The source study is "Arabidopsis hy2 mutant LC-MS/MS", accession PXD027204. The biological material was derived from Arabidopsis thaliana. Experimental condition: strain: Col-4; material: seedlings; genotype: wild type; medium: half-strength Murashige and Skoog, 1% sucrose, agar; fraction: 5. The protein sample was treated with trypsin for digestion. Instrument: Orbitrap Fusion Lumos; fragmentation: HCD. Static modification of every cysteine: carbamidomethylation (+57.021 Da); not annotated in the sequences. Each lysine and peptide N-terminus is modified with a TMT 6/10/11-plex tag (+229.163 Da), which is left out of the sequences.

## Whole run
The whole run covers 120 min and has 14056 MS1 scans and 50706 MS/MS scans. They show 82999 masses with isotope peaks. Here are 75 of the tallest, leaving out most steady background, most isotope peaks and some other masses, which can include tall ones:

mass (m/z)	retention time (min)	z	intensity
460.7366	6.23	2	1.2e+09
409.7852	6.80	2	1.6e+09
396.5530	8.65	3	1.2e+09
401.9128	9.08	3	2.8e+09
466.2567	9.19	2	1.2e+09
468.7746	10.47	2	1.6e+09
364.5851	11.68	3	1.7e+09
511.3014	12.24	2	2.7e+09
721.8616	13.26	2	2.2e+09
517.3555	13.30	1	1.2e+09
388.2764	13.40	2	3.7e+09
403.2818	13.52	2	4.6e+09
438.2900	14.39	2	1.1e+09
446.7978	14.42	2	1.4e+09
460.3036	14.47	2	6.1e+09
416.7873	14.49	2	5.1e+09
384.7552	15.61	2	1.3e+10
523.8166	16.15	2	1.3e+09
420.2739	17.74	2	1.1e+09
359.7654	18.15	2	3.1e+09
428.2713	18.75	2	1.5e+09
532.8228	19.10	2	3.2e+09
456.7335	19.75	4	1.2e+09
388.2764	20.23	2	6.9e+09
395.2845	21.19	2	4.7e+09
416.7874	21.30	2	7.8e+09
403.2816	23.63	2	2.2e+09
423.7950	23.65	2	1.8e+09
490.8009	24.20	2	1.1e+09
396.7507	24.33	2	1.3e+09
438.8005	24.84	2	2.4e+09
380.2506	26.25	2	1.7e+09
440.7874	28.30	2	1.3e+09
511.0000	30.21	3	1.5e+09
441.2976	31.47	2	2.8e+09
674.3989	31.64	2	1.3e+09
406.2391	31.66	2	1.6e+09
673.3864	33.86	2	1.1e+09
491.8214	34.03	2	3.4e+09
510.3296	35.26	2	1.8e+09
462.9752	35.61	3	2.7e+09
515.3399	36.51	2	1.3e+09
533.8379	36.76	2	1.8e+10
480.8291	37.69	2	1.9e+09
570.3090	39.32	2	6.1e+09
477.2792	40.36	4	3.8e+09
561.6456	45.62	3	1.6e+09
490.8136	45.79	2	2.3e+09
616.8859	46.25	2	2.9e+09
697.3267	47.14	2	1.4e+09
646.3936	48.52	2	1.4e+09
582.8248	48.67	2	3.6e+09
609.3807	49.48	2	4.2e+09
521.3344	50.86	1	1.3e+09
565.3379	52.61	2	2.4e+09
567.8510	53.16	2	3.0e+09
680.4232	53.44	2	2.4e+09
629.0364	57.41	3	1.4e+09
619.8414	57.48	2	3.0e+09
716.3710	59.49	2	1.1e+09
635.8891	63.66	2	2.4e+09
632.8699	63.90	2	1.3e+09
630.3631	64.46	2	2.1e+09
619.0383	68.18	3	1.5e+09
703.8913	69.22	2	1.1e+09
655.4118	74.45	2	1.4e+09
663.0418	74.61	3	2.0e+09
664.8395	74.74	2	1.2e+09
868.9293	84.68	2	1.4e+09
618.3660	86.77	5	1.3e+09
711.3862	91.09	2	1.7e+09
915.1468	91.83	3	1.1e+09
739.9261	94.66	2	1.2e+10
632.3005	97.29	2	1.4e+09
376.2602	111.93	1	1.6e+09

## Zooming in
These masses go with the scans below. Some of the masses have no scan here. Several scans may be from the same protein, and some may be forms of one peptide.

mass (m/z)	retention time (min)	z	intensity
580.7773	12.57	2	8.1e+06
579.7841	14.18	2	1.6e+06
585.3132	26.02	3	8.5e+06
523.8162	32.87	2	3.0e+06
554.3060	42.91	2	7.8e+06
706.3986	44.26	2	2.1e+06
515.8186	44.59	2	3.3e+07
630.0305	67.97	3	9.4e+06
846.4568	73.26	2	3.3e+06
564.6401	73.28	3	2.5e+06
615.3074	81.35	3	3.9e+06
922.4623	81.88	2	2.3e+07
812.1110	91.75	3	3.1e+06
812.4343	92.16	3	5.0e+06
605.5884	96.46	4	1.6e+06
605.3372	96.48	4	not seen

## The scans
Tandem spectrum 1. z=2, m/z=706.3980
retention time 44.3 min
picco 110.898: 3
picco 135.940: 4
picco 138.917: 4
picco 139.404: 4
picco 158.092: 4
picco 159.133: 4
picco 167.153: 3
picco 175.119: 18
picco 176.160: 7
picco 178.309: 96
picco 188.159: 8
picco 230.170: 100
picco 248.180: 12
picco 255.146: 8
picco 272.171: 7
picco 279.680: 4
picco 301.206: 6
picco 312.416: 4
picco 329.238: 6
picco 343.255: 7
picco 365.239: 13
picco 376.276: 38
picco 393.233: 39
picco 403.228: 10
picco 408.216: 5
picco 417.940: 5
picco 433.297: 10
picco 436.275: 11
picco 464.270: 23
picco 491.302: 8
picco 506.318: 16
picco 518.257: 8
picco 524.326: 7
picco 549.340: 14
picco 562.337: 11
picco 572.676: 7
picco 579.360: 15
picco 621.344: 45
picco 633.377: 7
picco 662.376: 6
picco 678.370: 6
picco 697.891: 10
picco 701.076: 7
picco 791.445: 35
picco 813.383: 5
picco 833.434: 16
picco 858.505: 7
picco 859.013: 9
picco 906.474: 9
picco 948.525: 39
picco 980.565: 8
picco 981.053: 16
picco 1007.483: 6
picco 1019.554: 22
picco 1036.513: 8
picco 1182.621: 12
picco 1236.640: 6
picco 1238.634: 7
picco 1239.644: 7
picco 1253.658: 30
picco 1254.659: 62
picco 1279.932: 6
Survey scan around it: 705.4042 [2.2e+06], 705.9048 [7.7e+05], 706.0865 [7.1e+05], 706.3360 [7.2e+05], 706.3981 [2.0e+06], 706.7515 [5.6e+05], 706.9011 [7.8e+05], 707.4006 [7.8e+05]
Proposed peptide: YLN[Deamidated]GTAADK
Estimated confidence: 99%
Peak annotations: whole tag 230.17, a1 365.24, y1 376.28, b1 393.23, y2 491.30, b2 506.32, y3 562.34, b3 621.34, y4 633.38, b4 678.37, y6 791.45, y7 906.47, y8 1019.55, b8 1036.51

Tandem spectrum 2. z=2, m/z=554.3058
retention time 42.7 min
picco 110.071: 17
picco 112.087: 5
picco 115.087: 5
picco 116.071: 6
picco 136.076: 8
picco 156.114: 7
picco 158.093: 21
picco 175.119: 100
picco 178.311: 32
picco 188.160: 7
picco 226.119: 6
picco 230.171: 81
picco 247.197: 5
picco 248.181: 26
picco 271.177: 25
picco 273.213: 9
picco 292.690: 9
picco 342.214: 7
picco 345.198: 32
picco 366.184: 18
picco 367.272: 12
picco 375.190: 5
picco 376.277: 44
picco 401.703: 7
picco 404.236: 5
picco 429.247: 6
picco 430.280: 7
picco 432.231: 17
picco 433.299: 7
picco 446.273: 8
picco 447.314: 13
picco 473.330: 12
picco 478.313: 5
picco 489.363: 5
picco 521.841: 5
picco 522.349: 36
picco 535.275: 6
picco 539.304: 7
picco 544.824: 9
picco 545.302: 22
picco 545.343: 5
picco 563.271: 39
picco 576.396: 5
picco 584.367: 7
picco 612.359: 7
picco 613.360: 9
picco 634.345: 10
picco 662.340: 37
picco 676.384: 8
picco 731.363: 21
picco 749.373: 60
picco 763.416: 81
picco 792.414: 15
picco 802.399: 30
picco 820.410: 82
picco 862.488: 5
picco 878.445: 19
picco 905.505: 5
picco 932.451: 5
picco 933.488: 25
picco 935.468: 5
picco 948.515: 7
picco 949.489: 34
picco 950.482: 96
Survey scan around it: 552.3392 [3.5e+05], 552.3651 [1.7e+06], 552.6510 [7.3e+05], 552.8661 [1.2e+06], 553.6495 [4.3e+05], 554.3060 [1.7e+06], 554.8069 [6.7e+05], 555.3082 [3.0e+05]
Proposed peptide: DSMVSALR
Estimated confidence: 99%
Peak annotations: immonium R-17 112.09, y1-17 158.09, y1 175.12, whole tag 230.17, y2-17 271.18, y3-17 342.21, b1 345.20, a2 404.24, y4-17 429.25, b2 432.23, y4 446.27, a3 535.28, precursor-18^2 545.30, y5 545.34, b3 563.27, a4 634.35, b4 662.34, y6 676.38, b5-18 731.36, b5 749.37, y7 763.42, a6 792.41, b6-18 802.40, b6 820.41, a7 905.51, b7 933.49

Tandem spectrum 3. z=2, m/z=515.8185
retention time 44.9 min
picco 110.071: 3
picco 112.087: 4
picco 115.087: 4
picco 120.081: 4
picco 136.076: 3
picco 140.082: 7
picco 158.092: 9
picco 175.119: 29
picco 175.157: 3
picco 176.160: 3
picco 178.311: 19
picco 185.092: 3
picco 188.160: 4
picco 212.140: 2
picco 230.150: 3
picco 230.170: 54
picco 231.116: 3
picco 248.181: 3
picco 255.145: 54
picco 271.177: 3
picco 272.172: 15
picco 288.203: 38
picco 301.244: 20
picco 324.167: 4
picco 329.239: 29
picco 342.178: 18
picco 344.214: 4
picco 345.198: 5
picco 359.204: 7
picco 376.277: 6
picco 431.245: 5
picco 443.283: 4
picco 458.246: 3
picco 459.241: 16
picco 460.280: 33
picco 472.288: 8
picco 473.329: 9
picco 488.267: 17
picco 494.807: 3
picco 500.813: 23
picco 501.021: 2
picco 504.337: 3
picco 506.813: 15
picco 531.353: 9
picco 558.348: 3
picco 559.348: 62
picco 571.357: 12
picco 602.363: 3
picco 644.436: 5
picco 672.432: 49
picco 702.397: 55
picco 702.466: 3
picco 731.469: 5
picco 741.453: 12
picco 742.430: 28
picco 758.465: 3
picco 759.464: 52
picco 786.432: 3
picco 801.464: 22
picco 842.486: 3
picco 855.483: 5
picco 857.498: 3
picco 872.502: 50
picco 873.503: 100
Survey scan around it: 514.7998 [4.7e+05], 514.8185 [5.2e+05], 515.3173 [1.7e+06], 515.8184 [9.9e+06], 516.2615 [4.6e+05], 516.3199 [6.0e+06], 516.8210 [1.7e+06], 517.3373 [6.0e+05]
Proposed peptide: VMVISPR
Estimated confidence: 99%
Peak annotations: immonium R-17 112.09, y1-17 158.09, y1 175.12, int(SP) 185.09, whole tag 230.17, int(MV) 231.12, y2-17 255.15, y2 272.17, a1 301.24, b1 329.24, y3-17 342.18, y3 359.20, b2 460.28, y4 472.29, precursor-18^2 506.81, a3 531.35, b3 559.35, y5 571.36, a4 644.44, b4 672.43, y6 702.40, a5 731.47, b5-18 741.45, b5 759.46

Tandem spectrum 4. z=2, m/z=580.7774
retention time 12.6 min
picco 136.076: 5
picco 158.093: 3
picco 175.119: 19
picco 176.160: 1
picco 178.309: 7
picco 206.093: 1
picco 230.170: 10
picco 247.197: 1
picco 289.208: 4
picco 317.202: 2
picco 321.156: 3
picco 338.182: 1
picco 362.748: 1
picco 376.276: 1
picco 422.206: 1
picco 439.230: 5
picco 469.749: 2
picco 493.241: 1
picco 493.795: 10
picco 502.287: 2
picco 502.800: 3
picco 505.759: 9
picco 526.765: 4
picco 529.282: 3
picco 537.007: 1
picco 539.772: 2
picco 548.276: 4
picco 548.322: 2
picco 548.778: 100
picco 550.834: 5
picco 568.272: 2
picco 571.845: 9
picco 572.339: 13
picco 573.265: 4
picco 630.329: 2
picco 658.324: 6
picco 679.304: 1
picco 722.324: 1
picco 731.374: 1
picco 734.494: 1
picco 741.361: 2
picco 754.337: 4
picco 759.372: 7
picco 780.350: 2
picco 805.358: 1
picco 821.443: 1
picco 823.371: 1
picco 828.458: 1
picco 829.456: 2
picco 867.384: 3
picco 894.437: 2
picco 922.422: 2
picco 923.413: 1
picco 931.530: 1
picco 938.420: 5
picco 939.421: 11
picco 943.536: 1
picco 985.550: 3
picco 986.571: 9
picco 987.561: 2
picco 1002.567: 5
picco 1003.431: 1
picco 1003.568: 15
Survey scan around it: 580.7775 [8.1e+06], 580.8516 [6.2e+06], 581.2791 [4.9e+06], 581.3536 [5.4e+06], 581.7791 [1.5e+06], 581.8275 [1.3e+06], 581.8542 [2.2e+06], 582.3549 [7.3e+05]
Proposed peptide: SM[Oxidation]EETYR
Estimated confidence: 99%
Peak annotations: immonium Y 136.08, y1-17 158.09, y1 175.12, whole tag 230.17, a1 289.21, b1 317.20, y2-17 321.16, y2 338.18, y3-17 422.21, y3 439.23, b3-64 529.28, precursor-64^2 548.78, y4 568.27, b4-64 658.32, y5-18 679.30, b4 722.32, b5-64 759.37, y6-64 780.35, b5-18 805.36, b5 823.37

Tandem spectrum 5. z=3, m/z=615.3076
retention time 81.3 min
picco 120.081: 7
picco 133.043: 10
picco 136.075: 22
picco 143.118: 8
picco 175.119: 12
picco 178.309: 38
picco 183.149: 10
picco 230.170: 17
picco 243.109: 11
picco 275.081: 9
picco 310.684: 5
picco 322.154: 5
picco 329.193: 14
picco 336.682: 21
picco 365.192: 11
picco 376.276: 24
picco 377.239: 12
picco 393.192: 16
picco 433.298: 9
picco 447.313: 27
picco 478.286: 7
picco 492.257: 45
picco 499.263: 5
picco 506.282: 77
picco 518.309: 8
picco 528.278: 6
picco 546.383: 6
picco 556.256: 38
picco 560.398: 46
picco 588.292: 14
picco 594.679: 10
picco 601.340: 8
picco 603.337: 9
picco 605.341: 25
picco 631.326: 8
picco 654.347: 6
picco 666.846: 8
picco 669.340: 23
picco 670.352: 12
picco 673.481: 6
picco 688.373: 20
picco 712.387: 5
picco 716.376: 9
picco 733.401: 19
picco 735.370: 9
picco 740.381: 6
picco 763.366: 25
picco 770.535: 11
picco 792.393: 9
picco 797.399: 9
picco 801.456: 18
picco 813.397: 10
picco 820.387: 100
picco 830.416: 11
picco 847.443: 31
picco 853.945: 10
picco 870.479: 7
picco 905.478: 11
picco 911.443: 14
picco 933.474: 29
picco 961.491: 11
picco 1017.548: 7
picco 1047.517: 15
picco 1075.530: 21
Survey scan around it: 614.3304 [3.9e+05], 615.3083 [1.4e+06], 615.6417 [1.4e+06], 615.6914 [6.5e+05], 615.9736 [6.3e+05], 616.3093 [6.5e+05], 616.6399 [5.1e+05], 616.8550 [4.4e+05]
Proposed peptide: FEPCGLNQLYAM[Oxidation]R
Estimated confidence: 99%
Peak annotations: immonium F 120.08, immonium C(cam) 133.04, immonium Y 136.08, y1 175.12, whole tag 230.17, y2 322.15, y3-64 329.19, b1 377.24, y3 393.19, a2 478.29, y4-64 492.26, b2 506.28, y4 556.26, b3 603.34, y5-64 605.34, y5 669.34, y6-64 733.40, a4 735.37, b4 763.37, a5 792.39, y6 797.40, b5 820.39, y7-64 847.44, a6 905.48, y7 911.44, b6 933.47, y9-64 1017.55, b7 1047.52
Probably co-isolated: ELESICNPIIAK [z=3] - y1 376.28, y2 447.31, y3 560.40, b3 601.34, y4 673.48, b4 688.37, y5 770.54, b5 801.46, b6 961.49, b7 1075.53

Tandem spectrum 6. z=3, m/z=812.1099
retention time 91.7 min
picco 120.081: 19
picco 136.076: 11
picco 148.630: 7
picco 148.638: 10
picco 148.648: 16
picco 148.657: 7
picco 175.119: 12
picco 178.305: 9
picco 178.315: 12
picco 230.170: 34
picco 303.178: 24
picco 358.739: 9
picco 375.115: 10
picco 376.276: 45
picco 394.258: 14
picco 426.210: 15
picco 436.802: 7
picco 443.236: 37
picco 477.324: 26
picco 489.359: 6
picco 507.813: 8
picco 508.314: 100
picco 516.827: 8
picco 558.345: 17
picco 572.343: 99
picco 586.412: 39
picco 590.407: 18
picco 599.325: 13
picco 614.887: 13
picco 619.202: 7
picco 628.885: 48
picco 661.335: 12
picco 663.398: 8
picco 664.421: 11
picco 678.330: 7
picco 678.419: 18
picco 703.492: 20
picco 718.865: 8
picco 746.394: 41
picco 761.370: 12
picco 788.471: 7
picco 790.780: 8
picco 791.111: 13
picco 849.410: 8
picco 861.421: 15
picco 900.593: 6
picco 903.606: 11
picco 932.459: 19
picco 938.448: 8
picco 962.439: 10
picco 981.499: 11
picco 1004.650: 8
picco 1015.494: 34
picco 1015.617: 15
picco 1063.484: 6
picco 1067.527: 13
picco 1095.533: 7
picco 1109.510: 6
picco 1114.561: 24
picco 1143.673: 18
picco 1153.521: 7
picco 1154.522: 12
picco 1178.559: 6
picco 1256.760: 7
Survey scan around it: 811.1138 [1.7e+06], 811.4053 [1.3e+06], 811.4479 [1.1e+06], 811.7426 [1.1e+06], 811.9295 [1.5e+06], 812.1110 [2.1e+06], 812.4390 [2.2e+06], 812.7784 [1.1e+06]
Proposed peptide: KEAIDQIVM[Oxidation]ADFGVPGNR
Estimated confidence: 99%
Peak annotations: immonium F 120.08, y1 175.12, whole tag 230.17, b2^2 358.74, b3^2 394.26, y4-17 426.21, y4 443.24, b5^2 508.31, b6^2 572.34, y6 599.33, b7^2 628.89, b8^2 678.42, y7 746.39, precursor-64^3 790.78, precursor-64^3 isotope 791.11, y8 861.42, b4 900.59, y9 932.46, y10-64 1015.49, b5 1015.62, y11-64 1114.56, b6 1143.67, y11 1178.56, b7 1256.76
Probably co-isolated: FEGDTSASEFNMVSDPLK [z=3] - y1 376.28, y2 489.36, y3 586.41, b4 678.33, y5 788.47, b9 1153.52

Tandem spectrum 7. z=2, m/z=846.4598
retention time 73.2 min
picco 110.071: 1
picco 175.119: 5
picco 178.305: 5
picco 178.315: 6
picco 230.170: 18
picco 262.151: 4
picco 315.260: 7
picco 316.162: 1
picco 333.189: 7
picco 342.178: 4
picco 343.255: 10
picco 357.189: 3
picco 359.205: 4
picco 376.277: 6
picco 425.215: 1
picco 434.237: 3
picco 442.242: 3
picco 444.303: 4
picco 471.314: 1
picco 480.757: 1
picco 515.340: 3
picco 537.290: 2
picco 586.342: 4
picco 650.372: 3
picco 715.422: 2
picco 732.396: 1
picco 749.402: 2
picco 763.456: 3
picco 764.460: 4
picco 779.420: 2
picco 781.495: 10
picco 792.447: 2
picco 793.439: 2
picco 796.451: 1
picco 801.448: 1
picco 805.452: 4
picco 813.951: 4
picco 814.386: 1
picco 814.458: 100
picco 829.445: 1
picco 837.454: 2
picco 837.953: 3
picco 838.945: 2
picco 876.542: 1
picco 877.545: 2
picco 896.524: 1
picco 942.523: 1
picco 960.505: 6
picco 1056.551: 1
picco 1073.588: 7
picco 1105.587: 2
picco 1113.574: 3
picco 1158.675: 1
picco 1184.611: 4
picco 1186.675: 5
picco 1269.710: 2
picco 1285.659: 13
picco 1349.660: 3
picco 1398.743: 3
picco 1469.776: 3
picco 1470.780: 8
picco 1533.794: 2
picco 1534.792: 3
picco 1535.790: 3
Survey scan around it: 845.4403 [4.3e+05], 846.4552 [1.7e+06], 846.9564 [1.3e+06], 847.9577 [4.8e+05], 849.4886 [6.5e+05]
Proposed peptide: ITAGCDILLM[Oxidation]PSR
Estimated confidence: 99%
Peak annotations: y1 175.12, whole tag 230.17, y2 262.15, a1 315.26, y3-17 342.18, b1 343.26, y3 359.21, y4-64 442.24, b2 444.30, b3 515.34, b5 732.40, y7-64 781.50, precursor-64^2 814.46, precursor-18^2 837.45, precursor-18^2 isotope 837.95, y8-64 896.52, b7 960.51, y9-64 1056.55, b8 1073.59, y10-64 1113.57, a9 1158.68, y11-64 1184.61, b9 1186.68, b10-64 1269.71, y12-64 1285.66, y12 1349.66
Probably co-isolated: LQDGWLSNGDK [z=2] - y1 376.28, b2 471.31, b3 586.34, y5 749.40, b5 829.45, b6 942.52, y8 1105.59

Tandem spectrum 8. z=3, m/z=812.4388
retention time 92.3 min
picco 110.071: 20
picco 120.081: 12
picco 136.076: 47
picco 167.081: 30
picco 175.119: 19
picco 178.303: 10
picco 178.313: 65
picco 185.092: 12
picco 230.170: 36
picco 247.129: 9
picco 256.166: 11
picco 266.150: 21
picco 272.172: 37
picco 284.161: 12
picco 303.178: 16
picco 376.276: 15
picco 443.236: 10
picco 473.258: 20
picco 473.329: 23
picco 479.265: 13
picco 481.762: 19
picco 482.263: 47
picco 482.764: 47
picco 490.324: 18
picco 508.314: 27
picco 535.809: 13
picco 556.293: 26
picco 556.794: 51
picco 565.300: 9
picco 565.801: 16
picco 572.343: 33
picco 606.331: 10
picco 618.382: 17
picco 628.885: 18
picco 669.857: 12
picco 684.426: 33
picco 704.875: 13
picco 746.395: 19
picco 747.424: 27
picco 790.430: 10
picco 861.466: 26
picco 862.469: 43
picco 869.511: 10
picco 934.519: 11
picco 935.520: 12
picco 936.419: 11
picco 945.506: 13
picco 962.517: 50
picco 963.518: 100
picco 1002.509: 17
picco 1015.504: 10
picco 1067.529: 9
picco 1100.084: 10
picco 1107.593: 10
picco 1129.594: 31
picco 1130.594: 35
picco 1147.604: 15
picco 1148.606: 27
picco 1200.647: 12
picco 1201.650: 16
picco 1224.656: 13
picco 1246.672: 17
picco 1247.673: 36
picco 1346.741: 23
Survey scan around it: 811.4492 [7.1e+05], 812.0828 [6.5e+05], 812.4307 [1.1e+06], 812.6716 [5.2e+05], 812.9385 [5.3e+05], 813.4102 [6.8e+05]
Proposed peptide: KEAIDQIVM[Oxidation]ADFGVPGNR isolated at M+1
Estimated confidence: 45%
Other possibilities: another sequence or form (confidence 55%)
Peak annotations: immonium F 120.08, y1 175.12, whole tag 230.17, y4 443.24, b5^2 508.31, b6^2 572.34, b7^2 628.89, y7 746.40

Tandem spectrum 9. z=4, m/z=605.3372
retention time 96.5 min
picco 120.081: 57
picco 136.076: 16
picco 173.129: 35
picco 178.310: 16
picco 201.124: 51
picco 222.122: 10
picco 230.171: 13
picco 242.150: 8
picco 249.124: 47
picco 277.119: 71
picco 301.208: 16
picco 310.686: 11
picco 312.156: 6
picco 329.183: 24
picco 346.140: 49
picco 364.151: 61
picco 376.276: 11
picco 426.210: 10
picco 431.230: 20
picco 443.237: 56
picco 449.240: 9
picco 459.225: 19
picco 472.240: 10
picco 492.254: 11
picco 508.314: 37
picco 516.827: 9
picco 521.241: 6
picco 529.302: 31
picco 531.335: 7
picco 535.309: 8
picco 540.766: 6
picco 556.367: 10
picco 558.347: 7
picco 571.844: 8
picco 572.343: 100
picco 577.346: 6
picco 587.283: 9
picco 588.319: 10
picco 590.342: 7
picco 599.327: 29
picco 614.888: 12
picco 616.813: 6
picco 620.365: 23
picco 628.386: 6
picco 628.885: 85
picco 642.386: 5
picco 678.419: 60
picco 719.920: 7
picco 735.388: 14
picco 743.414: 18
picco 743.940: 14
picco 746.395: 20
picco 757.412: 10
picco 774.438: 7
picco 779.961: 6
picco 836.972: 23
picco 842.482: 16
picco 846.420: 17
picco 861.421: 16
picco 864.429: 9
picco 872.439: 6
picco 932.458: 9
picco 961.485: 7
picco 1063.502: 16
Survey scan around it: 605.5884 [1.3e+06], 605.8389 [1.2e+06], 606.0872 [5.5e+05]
Relative to scan 6, this peptide measures about 15.99 Da lighter. The peaks in common include scan 6's b6^2, b7^2, b8^2, y4, y6, y7, y8 and y9.
Proposed peptide: KEAIDQIVMADFGVPGNR
Estimated confidence: 99%
Peak annotations: immonium F 120.08, y4^2 222.12, whole tag 230.17, int(QI) 242.15, y4-17 426.21, y4 443.24, b5^2 508.31, b6^2 572.34, y6 599.33, b7^2 628.89, b8^2 678.42, b9^2 743.94, y7 746.40, b11^2 836.97, y8 861.42, y9 932.46, y10 1063.50

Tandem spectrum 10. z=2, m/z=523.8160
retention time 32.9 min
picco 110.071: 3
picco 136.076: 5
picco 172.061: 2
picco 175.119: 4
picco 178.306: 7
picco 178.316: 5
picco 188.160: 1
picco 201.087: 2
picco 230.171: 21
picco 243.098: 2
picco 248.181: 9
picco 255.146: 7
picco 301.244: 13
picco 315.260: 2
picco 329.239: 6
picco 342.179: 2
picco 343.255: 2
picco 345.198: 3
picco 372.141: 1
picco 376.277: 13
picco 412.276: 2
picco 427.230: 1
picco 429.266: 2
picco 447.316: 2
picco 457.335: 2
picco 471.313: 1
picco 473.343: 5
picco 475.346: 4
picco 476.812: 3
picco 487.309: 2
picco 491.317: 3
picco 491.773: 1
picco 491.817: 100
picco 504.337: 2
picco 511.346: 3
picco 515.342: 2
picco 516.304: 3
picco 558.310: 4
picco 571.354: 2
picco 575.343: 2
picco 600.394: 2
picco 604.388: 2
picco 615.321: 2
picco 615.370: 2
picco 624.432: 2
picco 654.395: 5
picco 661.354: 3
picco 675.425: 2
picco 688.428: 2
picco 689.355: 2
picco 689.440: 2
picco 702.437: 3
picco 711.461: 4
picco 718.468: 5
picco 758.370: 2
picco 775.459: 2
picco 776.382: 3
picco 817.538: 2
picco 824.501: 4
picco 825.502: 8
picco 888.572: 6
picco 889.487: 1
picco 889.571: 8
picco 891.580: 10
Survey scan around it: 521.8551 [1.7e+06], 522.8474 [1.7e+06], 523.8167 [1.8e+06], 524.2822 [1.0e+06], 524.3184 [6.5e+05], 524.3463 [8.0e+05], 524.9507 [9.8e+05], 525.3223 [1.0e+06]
Compared with scan 3, this peptide measures about 16.00 Da heavier. Recurring here: scan 3's b1, y1 and y5. Moved by the same mass: scan 3's b3 to 575.34, b4 to 688.43, b5 to 775.46.
Proposed peptide: VM[Oxidation]VISPR
Estimated confidence: 90%
Peak annotations: y1 175.12, whole tag 230.17, y2-17 255.15, a1 301.24, b1 329.24, y3-17 342.18, b2-64 412.28, precursor-64^2 491.82, b3-64 511.35, y5 571.35, b3 575.34, b4-64 624.43, y6-64 654.40, b4 688.43, b5-64 711.46, b5 775.46

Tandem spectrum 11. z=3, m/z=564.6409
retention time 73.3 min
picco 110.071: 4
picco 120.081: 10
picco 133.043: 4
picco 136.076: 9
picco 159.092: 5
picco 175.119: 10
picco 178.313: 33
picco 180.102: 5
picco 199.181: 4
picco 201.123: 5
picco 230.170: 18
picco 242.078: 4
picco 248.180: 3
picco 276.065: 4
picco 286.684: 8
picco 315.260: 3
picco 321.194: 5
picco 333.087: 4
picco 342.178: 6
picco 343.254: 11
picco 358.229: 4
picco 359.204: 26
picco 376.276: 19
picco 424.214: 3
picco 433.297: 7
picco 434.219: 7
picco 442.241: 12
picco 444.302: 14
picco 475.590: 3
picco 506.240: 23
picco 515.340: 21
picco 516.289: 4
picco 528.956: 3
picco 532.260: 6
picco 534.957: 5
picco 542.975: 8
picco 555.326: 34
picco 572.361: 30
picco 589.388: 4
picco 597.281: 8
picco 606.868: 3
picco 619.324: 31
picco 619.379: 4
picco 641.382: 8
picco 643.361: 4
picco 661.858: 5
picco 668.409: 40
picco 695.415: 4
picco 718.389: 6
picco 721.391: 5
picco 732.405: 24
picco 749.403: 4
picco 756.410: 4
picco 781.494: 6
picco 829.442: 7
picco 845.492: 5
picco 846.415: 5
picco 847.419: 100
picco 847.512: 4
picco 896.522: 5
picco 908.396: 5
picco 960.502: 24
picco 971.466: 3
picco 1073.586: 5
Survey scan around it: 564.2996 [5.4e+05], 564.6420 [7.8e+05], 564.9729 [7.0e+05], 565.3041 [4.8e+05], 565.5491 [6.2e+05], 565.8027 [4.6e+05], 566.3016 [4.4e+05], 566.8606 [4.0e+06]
The same neutral mass as scan 7, at another charge and at about the same time. Shared peaks include scan 7's b1, b2, b3, b7, b8, y1 and y3.
Proposed peptide: ITAGCDILLM[Oxidation]PSR
Estimated confidence: 99%
Peak annotations: immonium C(cam) 133.04, y1 175.12, whole tag 230.17, int(CD) 276.07, a1 315.26, int(GCD) 333.09, y3-17 342.18, b1 343.25, y3 359.20, y4-64 442.24, b2 444.30, y4 506.24, b3 515.34, y5-64 555.33, b4 572.36, y5 619.32, y6-64 668.41, y7-64 781.49, y7 845.49, b6 847.42, y8-64 896.52, b7 960.50, b8 1073.59

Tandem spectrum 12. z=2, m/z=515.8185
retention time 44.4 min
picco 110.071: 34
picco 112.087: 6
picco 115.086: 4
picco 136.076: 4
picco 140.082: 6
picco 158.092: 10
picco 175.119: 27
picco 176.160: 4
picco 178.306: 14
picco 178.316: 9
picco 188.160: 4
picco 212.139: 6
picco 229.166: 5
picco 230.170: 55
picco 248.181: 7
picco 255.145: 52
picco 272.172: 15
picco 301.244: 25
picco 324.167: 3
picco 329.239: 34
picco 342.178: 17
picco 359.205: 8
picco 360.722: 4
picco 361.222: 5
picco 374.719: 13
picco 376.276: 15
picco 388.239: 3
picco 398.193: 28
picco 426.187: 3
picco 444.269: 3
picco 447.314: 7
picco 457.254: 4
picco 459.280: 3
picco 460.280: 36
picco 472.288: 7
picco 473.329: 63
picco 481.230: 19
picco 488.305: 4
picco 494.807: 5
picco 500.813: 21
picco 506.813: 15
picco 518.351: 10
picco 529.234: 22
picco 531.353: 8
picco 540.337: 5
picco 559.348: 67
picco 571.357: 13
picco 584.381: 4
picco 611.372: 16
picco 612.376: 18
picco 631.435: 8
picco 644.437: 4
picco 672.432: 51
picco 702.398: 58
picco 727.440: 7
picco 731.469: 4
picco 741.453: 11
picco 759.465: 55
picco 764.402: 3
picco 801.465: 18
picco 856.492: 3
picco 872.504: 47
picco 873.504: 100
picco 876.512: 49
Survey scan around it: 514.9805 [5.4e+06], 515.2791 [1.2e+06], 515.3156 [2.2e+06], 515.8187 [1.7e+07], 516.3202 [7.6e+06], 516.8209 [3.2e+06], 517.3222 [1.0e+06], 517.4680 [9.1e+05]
The same precursor as scan 3. Recurring here: that scan's b4, b5, y1, y2, y3, y4, y5 and y6.
Proposed peptide: VMVISPR
Estimated confidence: 99%
Peak annotations: immonium R-17 112.09, y1-17 158.09, y1 175.12, whole tag 230.17, y2-17 255.15, y2 272.17, a1 301.24, b1 329.24, y3-17 342.18, y3 359.21, b2 460.28, y4 472.29, precursor-18^2 506.81, a3 531.35, b3 559.35, y5 571.36, a4 644.44, b4 672.43, y6 702.40, a5 731.47, b5-18 741.45, b5 759.47
Probably co-isolated: GPVGAHYLAAK [z=3] - y1 376.28, y2 447.31, y3 518.35, b4 540.34, b5 611.37, y4 631.44

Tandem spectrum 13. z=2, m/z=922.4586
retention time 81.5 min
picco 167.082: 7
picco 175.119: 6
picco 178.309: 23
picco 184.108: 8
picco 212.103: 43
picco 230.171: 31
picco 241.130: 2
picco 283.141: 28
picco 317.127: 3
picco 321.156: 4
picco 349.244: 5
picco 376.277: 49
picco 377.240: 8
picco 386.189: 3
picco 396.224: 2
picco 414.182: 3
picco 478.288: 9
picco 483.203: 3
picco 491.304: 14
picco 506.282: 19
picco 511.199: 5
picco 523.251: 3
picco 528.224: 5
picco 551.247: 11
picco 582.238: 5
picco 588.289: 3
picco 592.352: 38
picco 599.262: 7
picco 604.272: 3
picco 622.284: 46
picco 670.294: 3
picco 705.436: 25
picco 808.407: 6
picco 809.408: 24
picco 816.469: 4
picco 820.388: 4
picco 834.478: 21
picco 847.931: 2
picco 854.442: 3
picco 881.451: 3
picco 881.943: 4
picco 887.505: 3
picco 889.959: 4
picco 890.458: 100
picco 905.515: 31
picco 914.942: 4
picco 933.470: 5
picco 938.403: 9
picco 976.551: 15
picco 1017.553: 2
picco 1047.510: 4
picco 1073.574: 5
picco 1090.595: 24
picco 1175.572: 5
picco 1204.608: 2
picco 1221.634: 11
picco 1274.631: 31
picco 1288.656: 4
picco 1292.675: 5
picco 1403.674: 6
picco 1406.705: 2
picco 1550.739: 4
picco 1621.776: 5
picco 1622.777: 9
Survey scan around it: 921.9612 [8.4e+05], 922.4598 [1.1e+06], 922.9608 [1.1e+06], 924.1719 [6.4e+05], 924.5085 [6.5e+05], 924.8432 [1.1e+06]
Same neutral mass as scan 5, in a different charge state and at about the same time. Shared peaks include scan 5's b1, b2, b5, b6, b7 and y1.
Proposed peptide: FEPCGLNQLYAM[Oxidation]R
Estimated confidence: 90%
Peak annotations: y1 175.12, whole tag 230.17, a1 349.24, b1 377.24, a2 478.29, b2 506.28, b5 820.39, precursor-64^2 890.46, b6 933.47, y9-64 1017.55, b7 1047.51, b8 1175.57, y11-64 1274.63, b9 1288.66, y12-64 1403.67

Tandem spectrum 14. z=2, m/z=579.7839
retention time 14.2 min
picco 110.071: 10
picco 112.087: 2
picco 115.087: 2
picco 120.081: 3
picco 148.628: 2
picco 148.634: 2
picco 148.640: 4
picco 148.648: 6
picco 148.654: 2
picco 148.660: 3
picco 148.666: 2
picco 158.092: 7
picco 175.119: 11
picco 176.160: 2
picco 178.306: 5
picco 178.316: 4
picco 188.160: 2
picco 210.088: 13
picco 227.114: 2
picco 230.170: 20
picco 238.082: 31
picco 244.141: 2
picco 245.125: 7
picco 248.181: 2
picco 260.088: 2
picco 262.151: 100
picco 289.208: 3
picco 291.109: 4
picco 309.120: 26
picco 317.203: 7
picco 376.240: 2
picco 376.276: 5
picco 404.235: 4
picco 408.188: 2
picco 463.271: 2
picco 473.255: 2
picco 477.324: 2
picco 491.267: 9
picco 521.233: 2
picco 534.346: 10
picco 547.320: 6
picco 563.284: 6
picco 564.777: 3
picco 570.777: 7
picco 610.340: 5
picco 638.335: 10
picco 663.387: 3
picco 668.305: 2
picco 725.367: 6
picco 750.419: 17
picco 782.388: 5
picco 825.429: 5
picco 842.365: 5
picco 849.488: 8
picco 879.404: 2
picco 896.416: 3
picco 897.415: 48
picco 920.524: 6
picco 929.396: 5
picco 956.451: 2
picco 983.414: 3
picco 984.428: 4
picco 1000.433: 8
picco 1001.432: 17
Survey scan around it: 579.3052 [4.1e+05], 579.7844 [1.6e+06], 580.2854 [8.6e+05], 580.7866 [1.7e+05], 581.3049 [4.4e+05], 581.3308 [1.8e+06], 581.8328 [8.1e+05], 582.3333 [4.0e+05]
Proposed peptide: SSSFSGDSR
Estimated confidence: 99%
Peak annotations: immonium R-17 112.09, immonium F 120.08, y1-17 158.09, y1 175.12, whole tag 230.17, y2-18 244.14, y2-17 245.13, int(SGD) 260.09, y2 262.15, a1 289.21, b1 317.20, a2 376.24, b2 404.24, a3 463.27, b3-18 473.26, b3 491.27, y5 521.23, precursor-18^2 570.78, a4 610.34, b4 638.34, y6 668.31, b5 725.37, b6 782.39, y8 842.37, b7-18 879.40, b7 897.42

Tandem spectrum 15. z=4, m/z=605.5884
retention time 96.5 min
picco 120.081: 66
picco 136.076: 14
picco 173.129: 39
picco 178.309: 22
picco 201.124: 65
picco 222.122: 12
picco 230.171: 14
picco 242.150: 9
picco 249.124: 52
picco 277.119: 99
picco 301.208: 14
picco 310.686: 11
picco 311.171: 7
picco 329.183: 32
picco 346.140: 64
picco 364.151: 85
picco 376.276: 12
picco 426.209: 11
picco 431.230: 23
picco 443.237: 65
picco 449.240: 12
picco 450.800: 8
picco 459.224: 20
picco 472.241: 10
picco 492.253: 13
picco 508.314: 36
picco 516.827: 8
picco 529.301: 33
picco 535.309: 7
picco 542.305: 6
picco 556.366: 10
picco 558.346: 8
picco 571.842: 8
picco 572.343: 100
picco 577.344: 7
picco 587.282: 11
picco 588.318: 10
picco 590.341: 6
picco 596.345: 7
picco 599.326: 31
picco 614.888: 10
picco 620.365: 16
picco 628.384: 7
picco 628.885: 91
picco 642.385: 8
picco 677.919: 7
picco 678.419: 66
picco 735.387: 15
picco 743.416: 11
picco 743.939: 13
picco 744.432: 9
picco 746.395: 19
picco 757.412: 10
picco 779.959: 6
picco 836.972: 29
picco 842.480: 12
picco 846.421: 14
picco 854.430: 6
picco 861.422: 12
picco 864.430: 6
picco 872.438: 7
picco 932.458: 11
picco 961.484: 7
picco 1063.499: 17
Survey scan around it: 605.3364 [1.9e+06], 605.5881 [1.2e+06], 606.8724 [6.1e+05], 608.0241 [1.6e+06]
Proposed peptide: KEAIDQIVMADFGVPGNR isolated at M+1
Estimated confidence: 99%
Peak annotations: immonium F 120.08, y4^2 222.12, whole tag 230.17, int(QI) 242.15, int(GVPG) 311.17, y4-17 426.21, y4 443.24, b4^2 450.80, b5^2 508.31, y5 542.31, b6^2 572.34, y6 599.33, b7^2 628.89, b8^2 678.42, b9^2 743.94, y7 746.40, b11^2 836.97, y8 861.42, y9 932.46, y10 1063.50

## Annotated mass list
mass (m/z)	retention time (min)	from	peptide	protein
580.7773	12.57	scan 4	SM[Oxidation]EETYR	SS1
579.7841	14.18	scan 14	SSSFSGDSR	SS1
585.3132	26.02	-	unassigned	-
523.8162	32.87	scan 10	VM[Oxidation]VISPR	SS1
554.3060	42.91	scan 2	DSMVSALR	SS1
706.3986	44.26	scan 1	YLN[Deamidated]GTAADK	SS1
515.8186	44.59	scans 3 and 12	VMVISPR	SS1
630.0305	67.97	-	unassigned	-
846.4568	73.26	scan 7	ITAGCDILLM[Oxidation]PSR	SS1
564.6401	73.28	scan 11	ITAGCDILLM[Oxidation]PSR	SS1
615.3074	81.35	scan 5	FEPCGLNQLYAM[Oxidation]R	SS1
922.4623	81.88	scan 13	FEPCGLNQLYAM[Oxidation]R	SS1
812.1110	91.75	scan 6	KEAIDQIVM[Oxidation]ADFGVPGNR	SS1
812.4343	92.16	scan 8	KEAIDQIVM[Oxidation]ADFGVPGNR isolated at M+1 (only a guess)	SS1, if the peptide is right
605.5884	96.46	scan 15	KEAIDQIVMADFGVPGNR isolated at M+1	SS1
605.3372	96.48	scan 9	KEAIDQIVMADFGVPGNR	SS1

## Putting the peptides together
- Scans 1, 2, 3, 4, 5, 6, 7, 9, 10, 11, 12, 13, 14 and 15: 8 peptides of Starch synthase 1, chloroplastic/amyloplastic (SS1, Q9FNF2). These scans cover residues 50-58, 105-122, 178-193, 506-512, 529-554 and 596-603 of its 652 residues. Scan 8 may belong here too.